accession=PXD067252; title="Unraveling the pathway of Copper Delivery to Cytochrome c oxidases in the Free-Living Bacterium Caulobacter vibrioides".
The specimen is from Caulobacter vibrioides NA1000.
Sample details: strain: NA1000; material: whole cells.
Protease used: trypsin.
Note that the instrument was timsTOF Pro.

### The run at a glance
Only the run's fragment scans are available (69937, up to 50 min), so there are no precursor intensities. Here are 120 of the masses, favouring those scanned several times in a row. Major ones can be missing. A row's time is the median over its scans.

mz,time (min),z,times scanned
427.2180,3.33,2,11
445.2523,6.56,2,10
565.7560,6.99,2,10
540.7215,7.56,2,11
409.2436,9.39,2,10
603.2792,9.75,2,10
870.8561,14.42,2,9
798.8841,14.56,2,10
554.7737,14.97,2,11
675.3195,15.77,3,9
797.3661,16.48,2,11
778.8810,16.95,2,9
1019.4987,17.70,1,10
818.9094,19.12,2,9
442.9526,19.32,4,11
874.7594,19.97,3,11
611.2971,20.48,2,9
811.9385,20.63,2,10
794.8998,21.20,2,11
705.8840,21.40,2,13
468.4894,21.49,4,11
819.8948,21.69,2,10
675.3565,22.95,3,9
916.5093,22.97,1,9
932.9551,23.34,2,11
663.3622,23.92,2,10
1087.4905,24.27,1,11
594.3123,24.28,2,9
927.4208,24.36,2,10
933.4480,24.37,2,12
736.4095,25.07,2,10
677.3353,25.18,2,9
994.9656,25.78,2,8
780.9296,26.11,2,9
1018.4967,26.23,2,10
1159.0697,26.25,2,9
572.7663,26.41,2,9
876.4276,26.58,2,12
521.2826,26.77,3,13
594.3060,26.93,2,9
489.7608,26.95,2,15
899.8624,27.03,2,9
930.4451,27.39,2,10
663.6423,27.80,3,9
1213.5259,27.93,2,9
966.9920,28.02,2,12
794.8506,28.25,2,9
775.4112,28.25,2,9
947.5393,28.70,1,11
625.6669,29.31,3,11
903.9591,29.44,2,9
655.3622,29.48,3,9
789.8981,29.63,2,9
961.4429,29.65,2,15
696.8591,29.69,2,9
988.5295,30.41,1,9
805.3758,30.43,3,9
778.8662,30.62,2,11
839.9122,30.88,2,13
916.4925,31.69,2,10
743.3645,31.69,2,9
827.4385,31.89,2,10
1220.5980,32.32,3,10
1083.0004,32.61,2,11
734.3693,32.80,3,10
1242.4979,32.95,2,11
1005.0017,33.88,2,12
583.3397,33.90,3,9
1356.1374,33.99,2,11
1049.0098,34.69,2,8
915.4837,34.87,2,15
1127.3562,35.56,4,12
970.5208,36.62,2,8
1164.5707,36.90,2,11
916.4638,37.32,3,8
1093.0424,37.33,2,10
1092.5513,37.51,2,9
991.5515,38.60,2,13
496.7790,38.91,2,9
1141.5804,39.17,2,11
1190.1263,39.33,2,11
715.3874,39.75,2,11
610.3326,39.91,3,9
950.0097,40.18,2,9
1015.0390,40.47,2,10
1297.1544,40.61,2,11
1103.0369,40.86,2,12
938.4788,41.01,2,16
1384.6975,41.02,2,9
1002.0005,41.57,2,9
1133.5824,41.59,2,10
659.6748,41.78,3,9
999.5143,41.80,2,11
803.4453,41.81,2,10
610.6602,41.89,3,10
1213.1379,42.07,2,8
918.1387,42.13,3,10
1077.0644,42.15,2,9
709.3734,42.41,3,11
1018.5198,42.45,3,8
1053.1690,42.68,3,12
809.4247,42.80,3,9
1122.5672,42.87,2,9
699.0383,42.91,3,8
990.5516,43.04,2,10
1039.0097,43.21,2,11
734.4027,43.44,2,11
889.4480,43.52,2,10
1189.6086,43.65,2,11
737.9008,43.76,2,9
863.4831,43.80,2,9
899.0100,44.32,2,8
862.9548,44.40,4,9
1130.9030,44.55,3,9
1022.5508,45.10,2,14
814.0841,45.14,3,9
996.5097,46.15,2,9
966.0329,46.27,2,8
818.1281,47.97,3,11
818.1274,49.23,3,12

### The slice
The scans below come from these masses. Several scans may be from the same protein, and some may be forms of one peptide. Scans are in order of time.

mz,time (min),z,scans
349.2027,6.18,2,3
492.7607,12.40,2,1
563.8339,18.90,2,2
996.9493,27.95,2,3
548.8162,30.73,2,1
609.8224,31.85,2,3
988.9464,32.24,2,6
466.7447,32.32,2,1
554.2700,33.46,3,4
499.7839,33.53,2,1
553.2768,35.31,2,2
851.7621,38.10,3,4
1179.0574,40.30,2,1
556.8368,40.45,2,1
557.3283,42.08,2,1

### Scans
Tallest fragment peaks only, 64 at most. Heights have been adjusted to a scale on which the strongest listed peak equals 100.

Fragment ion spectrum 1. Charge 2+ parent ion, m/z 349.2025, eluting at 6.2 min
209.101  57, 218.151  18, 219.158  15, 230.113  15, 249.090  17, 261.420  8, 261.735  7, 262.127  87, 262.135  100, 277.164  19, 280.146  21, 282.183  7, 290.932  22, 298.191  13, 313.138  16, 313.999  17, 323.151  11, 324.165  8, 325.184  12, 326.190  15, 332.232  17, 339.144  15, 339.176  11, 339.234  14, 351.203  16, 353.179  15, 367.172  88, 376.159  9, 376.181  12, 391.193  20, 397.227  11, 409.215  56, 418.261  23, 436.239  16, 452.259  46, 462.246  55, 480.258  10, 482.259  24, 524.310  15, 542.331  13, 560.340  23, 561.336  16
Shortlist:
#1 HAASLAK: 95%
Assigned peaks:
218.151  y2 +AK
418.261  y4 +SL
560.340  y6 +AA
209.101  b2 +HA
280.146  b3 +A
367.172  b4 +S
480.258  b5 +L
542.331  y6-18
262.127  b3-18
462.246  b5-18
339.176  a4
452.259  a5
230.113  internal AAS

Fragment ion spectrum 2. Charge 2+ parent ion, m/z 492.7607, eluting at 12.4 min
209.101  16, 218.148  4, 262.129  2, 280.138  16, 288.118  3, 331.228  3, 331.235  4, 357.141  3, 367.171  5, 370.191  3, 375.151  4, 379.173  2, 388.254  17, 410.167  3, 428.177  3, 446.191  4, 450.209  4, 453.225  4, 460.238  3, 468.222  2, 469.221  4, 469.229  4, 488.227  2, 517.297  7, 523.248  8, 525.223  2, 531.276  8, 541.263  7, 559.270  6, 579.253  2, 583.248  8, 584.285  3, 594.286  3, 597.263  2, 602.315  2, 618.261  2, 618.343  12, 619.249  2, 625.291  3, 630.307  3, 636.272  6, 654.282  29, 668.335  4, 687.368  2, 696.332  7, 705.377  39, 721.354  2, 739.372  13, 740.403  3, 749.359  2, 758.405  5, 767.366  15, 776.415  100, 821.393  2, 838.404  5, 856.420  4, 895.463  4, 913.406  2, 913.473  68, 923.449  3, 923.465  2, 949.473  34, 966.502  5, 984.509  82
Shortlist:
#1 AHASTEGLAK: 99%
Assigned peaks:
218.148  y2 +AK
331.235  y3 +L
388.254  y4 +G
517.297  y5 +E
618.343  y6 +T
705.377  y7 +S
776.415  y8 +A
913.473  y9 +H
209.101  b2 +AH
280.138  b3 +A
367.171  b4 +S
468.222  b5 +T
597.263  b6 +E
654.282  b7 +G
767.366  b8 +L
838.404  b9 +A
687.368  y7-18
758.405  y8-18
895.463  y9-18
262.129  b3-18
450.209  b5-18
579.253  b6-18
636.272  b7-18
749.359  b8-18
739.372  a8
984.509  precursor
288.118  internal TEG
375.151  internal STEG

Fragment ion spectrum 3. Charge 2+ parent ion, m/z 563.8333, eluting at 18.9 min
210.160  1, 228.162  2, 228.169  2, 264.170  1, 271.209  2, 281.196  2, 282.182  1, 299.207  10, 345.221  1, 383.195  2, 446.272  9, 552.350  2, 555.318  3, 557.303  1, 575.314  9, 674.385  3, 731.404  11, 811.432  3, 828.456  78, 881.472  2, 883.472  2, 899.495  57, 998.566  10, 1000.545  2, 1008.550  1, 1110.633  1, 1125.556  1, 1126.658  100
Shortlist:
#1 KVAPGVETAVR: 99%
Assigned peaks:
345.221  y3 +AVR
446.272  y4 +T
575.314  y5 +E
674.385  y6 +V
731.404  y7 +G
828.456  y8 +P
899.495  y9 +A
998.566  y10 +V
228.169  b2 +KV
299.207  b3 +A
552.350  b6 +PGV
557.303  y5-18
811.432  y8-17
210.160  b2-18
281.196  b3-18
282.182  b3-17
271.209  a3
555.318  precursor-17^2
1126.658  precursor
383.195  internal PGVE

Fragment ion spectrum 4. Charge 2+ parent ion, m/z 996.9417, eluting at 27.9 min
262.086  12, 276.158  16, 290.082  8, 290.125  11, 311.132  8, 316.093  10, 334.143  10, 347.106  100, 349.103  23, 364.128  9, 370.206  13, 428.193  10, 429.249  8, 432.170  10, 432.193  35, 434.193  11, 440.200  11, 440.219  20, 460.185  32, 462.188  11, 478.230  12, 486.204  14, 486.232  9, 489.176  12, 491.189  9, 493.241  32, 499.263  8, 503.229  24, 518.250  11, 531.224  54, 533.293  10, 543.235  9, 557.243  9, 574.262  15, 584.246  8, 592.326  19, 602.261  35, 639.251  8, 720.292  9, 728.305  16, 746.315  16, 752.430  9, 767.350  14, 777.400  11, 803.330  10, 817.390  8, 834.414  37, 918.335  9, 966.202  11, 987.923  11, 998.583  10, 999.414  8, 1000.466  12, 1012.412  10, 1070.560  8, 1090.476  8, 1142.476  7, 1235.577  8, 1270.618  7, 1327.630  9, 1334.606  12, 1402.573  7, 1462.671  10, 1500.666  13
Shortlist:
#1 C[Carbamidomethyl]EGIAAGSSYYGGQVAGM[Oxidation]AK: 99%
Assigned peaks:
493.241  y5
777.400  y8 +GQV
834.414  y9 +G
1334.606  y13
1462.671  y15 +AG
767.350  y16^2 +A
290.082  b2 +C[Carbamidomethyl]E
347.106  b3 +G
460.185  b4 +I
531.224  b5 +A
602.261  b6 +A
746.315  b8 +GS
1500.666  b15
429.249  y5-64
817.390  y9-17
1327.630  y14-64
584.246  b6-18
728.305  b8-18
262.086  a2
432.193  a4
503.229  a5
574.262  a6
987.923  precursor-18^2

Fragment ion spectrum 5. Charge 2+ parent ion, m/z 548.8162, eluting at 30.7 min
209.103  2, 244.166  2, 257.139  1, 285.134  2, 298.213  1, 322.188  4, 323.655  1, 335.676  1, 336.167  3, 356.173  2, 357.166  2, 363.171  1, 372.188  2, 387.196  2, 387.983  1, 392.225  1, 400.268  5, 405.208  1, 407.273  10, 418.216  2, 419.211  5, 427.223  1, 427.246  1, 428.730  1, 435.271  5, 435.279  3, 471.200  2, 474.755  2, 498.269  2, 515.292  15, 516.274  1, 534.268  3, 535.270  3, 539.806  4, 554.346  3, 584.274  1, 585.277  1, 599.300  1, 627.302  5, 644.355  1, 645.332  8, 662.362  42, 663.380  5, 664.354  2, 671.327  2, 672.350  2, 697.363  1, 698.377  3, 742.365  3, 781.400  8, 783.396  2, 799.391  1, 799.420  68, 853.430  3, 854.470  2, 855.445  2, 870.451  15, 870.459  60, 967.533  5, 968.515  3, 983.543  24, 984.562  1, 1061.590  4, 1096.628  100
Shortlist:
#1 LLAHFDRPK: 99%
Assigned peaks:
244.166  y2 +PK
400.268  y3 +R
515.292  y4 +D
662.362  y5 +F
799.420  y6 +H
870.459  y7 +A
983.543  y8 +L
298.213  b3 +LLA
435.271  b4 +H
697.363  b6 +FD
498.269  y4-17
644.355  y5-18
645.332  y5-17
853.430  y7-17
427.223  y7-17^2
407.273  a4
539.806  precursor-18^2
1096.628  precursor
209.103  internal AH
257.139  internal HF-28
285.134  internal HF
322.188  internal LAH
356.173  internal AHF
471.200  internal AHFD

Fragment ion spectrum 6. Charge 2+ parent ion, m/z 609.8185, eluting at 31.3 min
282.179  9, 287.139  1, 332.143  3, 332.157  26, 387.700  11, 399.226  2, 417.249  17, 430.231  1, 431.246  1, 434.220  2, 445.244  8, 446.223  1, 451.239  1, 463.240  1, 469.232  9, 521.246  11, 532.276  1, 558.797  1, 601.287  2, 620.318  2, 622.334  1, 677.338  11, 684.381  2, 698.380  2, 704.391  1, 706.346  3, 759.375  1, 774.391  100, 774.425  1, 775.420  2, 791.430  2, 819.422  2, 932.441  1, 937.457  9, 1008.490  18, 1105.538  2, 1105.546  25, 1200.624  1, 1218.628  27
Shortlist:
#1 LPAYPGVSMQR: 99%
Assigned peaks:
434.220  y3 +MQR
521.246  y4 +S
620.318  y5 +V
677.338  y6 +G
774.391  y7 +P
387.700  y7^2
937.457  y8 +Y
469.232  y8^2
1008.490  y9 +A
1105.546  y10 +P
282.179  b3 +LPA
445.244  b4 +Y
698.380  b7 +PGV
417.249  a4
1218.628  precursor
332.157  internal PAY

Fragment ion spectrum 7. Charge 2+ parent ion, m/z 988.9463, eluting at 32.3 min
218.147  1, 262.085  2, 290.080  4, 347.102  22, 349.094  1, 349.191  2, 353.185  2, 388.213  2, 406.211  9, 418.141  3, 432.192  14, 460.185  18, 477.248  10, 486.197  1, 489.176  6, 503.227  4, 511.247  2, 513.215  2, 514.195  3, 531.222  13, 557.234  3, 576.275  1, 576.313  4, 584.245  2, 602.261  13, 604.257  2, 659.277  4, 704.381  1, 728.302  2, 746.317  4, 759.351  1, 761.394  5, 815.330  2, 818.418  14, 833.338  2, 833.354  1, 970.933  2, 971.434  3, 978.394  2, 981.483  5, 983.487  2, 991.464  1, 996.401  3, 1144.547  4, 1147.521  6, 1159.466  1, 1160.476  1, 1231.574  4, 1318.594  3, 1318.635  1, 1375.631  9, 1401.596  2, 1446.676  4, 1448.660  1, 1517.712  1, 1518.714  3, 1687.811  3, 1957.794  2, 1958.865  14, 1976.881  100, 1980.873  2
Compared with scan 4, the neutral mass is about 15.99 Da lighter. The peaks in common include that scan's b2, b3, b4, b5, b6 and b8. Shifted by that mass: that scan's y5 to 477.248, y8 to 761.394, y9 to 818.418, y13 to 1318.594, y15 to 1446.676.
Shortlist:
#1 C[Carbamidomethyl]EGIAAGSSYYGGQVAGMAK: 99%
Assigned peaks:
218.147  y2 +AK
349.191  y3 +M
406.211  y4 +G
477.248  y5 +A
576.313  y6 +V
704.381  y7 +Q
761.394  y8 +G
818.418  y9 +G
981.483  y10 +Y
1144.547  y11 +Y
1231.574  y12 +S
1318.594  y13 +S
1375.631  y14 +G
1446.676  y15 +A
1517.712  y16 +A
759.351  y16^2
1687.811  y18 +GI
290.080  b2 +C[Carbamidomethyl]E
347.102  b3 +G
460.185  b4 +I
531.222  b5 +A
602.261  b6 +A
659.277  b7 +G
746.317  b8 +S
833.338  b9 +S
996.401  b10 +Y
1159.466  b11 +Y
1401.596  b14 +GGQ
513.215  b5-18
584.245  b6-18
728.302  b8-18
815.330  b9-18
978.394  b10-18
262.085  a2
432.192  a4
503.227  a5
1976.881  precursor
1160.476  b11+i

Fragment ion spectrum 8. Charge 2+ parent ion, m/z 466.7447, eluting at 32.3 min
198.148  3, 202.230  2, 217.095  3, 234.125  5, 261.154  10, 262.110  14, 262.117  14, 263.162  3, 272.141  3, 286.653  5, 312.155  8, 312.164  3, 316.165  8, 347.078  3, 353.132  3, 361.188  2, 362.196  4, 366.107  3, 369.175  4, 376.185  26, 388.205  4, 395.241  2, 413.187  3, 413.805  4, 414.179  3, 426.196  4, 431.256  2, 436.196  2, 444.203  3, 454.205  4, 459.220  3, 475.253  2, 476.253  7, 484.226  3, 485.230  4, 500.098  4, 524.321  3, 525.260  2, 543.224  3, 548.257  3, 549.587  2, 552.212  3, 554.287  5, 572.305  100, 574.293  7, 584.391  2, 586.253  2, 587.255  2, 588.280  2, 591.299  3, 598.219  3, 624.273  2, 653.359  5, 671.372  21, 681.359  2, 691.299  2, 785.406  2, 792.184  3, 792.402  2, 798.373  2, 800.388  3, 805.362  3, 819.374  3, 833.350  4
Shortlist:
#1 FNVPVDGGK: 99%
Assigned peaks:
261.154  y3 +GGK
376.185  y4 +D
475.253  y5 +V
572.305  y6 +P
286.653  y6^2
671.372  y7 +V
785.406  y8 +N
262.117  b2 +FN
361.188  b3 +V
554.287  y6-18
653.359  y7-18
234.125  a2
312.155  internal PVD
369.175  internal PVDG
426.196  internal PVDGG

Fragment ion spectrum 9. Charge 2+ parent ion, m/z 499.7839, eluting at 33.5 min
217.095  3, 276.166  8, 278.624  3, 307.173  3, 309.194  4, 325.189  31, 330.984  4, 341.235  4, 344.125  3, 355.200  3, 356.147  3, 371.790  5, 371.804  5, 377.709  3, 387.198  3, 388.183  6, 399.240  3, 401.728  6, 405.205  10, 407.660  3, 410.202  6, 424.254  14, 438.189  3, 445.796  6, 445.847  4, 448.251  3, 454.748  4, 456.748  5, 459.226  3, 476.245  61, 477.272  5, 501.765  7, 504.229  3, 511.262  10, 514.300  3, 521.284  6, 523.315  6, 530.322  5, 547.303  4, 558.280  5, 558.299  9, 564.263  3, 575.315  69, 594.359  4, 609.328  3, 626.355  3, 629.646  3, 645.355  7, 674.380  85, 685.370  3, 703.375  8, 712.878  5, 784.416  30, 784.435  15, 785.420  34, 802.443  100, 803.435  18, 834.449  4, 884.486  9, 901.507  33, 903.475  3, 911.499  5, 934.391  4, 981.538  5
Shortlist: none found

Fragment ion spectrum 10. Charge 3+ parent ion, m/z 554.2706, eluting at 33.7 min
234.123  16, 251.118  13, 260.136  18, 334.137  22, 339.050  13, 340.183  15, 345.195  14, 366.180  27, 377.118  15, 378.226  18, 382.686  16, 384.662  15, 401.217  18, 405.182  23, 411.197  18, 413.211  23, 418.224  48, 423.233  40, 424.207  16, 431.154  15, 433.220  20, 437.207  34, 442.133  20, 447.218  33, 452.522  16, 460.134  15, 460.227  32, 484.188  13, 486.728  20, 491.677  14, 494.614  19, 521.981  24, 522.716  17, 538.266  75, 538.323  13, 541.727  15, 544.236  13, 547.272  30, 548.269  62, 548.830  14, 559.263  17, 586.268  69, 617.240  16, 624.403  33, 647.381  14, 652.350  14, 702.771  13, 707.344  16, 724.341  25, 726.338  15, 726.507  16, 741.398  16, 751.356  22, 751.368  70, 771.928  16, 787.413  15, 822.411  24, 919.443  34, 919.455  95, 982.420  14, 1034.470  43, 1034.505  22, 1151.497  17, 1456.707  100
Shortlist:
#1 GFTALHDPAGFEN[Deamidated]GVK: 95%
Assigned peaks:
418.224  y4
547.272  y5 +E
751.368  y7 +GF
822.411  y8 +A
919.455  y9 +P
460.227  y9^2
1034.470  y10 +D
586.268  y11^2 +H
1456.707  y14 +TAL
724.341  b7-18
411.197  b8-18^2
548.269  precursor-18^3
334.137  internal GFE
366.180  internal LHD
423.233  internal TALH

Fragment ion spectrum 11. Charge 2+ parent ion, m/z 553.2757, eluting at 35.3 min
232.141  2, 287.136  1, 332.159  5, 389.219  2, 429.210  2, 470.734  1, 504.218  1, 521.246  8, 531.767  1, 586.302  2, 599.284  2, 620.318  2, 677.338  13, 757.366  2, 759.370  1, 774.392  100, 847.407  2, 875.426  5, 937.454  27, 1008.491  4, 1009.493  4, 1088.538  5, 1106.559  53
Against scan 6, this peptide measures about 113.09 Da lighter. The peaks in common include scan 6's y4, y5, y6, y7, y8 and y9. Shifted by that mass: that scan's b4 to 332.159 (b3 here).
Shortlist:
#1 PAYPGVSMQR: 99%
Assigned peaks:
521.246  y4
620.318  y5 +V
677.338  y6 +G
774.392  y7 +P
937.454  y8 +Y
1008.491  y9 +A
332.159  b3 +PAY
429.210  b4 +P
504.218  y4-17
757.366  y7-17
1009.493  y9+i

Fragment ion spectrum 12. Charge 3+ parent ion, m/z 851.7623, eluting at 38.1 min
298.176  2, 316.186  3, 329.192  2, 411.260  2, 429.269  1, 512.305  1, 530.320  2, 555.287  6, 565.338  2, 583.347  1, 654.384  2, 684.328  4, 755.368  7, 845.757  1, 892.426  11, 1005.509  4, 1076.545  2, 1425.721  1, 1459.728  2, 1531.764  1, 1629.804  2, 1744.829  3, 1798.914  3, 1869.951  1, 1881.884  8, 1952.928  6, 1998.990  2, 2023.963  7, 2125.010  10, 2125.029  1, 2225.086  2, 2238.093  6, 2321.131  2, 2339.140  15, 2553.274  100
Shortlist:
#1 TITLTAAHDGFTFTALHAEPEGPR: 99%
Assigned peaks:
329.192  y3 +GPR
555.287  y5 +PE
684.328  y6 +E
755.368  y7 +A
892.426  y8 +H
1005.509  y9 +L
1076.545  y10 +A
1425.721  y13 +TFT
1629.804  y15 +GF
1744.829  y16 +D
1881.884  y17 +H
1952.928  y18 +A
2023.963  y19 +A
2125.010  y20 +T
2238.093  y21 +L
2339.140  y22 +T
316.186  b3 +TIT
429.269  b4 +L
530.320  b5 +T
1798.914  b17
1869.951  b18 +A
1998.990  b19 +E
2225.086  b21 +PE
2321.131  y22-18
298.176  b3-18
411.260  b4-18
512.305  b5-18
583.347  b6-18
654.384  b7-18
1459.728  b14-18
845.757  precursor-18^3
2553.274  precursor

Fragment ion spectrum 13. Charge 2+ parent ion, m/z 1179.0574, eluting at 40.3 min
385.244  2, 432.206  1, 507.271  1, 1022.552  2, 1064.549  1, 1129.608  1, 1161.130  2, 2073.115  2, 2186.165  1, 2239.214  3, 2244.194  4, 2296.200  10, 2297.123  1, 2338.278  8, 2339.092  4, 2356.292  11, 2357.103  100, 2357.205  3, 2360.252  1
Shortlist:
#1 HALANGPDNAMGDIQAC[Carbamidomethyl]VDFLK: 60%
#2 another sequence or form: 40%
Assigned peaks:
507.271  b5
2357.103  precursor

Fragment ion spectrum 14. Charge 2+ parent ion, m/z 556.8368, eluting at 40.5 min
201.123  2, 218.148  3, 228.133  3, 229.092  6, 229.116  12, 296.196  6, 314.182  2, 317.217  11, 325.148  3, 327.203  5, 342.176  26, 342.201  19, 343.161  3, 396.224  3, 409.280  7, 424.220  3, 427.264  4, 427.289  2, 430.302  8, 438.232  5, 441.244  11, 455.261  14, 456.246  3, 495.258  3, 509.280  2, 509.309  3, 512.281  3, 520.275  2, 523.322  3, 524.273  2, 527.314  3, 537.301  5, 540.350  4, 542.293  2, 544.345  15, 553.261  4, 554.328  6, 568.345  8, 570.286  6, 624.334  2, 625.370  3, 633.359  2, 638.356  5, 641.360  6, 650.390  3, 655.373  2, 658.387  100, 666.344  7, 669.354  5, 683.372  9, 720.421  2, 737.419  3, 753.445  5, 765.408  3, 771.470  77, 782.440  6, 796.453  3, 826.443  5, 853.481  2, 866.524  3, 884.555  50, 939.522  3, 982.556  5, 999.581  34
Shortlist:
#1 LDLLNNLVAK: 99%
Assigned peaks:
218.148  y2 +AK
317.217  y3 +V
430.302  y4 +L
544.345  y5 +N
658.387  y6 +N
771.470  y7 +L
884.555  y8 +L
999.581  y9 +D
229.116  b2 +LD
342.201  b3 +L
683.372  b6 +LNN
796.453  b7 +L
527.314  y5-17
641.360  y6-17
982.556  y9-17
666.344  b6-17
201.123  a2
655.373  a6
228.133  internal LN
229.092  internal NN
327.203  internal NLV
342.176  internal LNN
441.244  internal NNLV
455.261  internal LLNN
456.246  internal DLLN

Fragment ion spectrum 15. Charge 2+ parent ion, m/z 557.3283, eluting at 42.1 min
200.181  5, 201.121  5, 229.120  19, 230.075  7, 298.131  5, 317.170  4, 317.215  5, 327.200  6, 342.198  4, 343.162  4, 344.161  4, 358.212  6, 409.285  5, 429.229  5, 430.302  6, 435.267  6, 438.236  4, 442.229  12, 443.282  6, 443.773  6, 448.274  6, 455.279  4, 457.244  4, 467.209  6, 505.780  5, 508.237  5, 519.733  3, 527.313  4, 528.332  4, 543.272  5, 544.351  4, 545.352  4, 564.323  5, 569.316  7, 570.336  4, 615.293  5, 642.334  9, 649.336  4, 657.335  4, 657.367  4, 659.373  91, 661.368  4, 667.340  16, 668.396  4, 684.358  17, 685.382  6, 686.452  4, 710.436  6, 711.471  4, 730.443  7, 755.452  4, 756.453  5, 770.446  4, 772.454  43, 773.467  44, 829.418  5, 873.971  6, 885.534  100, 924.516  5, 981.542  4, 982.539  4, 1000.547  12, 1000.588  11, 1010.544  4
Relative to scan 14, this peptide measures about 0.98 Da heavier. Shared peaks include scan 14's b2, b3, y3, y4 and y5. Shifted by that mass: that scan's b6 to 684.358, y6 to 659.373, y7 to 772.454, y8 to 885.534.
Shortlist:
#1 LDLLN[Deamidated]NLVAK: 75%
#2 LDLLNN[Deamidated]LVAK: 25%
Same sequence; the site is what is uncertain.
Assigned peaks (best match):
317.215  y3 +VAK
430.302  y4 +L
544.351  y5 +N
659.373  y6 +N[Deamidated]
772.454  y7 +L
885.534  y8 +L
443.282  y8^2
229.120  b2 +LD
342.198  b3 +L
455.279  b4 +L
684.358  b6 +N[Deamidated]N
527.313  y5-17
642.334  y6-17
982.539  y9-18
667.340  b6-17
201.121  a2
230.075  internal N[Deamidated]N
327.200  internal NLV
343.162  internal LN[Deamidated]N
442.229  internal N[Deamidated]NLV

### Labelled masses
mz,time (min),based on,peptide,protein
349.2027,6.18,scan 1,HAASLAK,pgk
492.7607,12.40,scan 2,AHASTEGLAK,pgk
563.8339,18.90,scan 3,KVAPGVETAVR,pgk
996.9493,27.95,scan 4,C[Carbamidomethyl]EGIAAGSSYYGGQVAGM[Oxidation]AK,Carboxymethylenebutenolidase (A0A0H3C611)
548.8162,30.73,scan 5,LLAHFDRPK,pgk
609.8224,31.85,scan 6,LPAYPGVSMQR,pgk
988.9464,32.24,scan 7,C[Carbamidomethyl]EGIAAGSSYYGGQVAGMAK,Carboxymethylenebutenolidase (A0A0H3C611)
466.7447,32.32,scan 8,FNVPVDGGK,pgk
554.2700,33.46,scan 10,GFTALHDPAGFEN[Deamidated]GVK,Carboxymethylenebutenolidase (A0A0H3C611)
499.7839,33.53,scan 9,unknown,-
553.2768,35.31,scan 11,PAYPGVSMQR,pgk
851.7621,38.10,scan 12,TITLTAAHDGFTFTALHAEPEGPR,Carboxymethylenebutenolidase (A0A0H3C611)
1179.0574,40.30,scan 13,HALANGPDNAMGDIQAC[Carbamidomethyl]VDFLK (uncertain),"Carboxymethylenebutenolidase (A0A0H3C611), if the peptide is right"
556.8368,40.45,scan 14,LDLLNNLVAK,pgk
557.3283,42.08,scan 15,LDLLN[Deamidated]NLVAK (site uncertain),pgk

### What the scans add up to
- Scans 1, 2, 3, 5, 6, 8, 11, 14 and 15: 8 peptides of Phosphoglycerate kinase (pgk, B8H4J9). These scans cover residues 22-30, 56-64, 152-161, 163-173, 202-211, 271-281 and 337-343 of its 396 residues.
- Scans 4, 7, 10 and 12: 3 peptides of Carboxymethylenebutenolidase (CCNA_00511, A0A0H3C611). These scans cover residues 4-27, 70-85 and 131-150 of its 226 residues. Scan 13 may belong here too.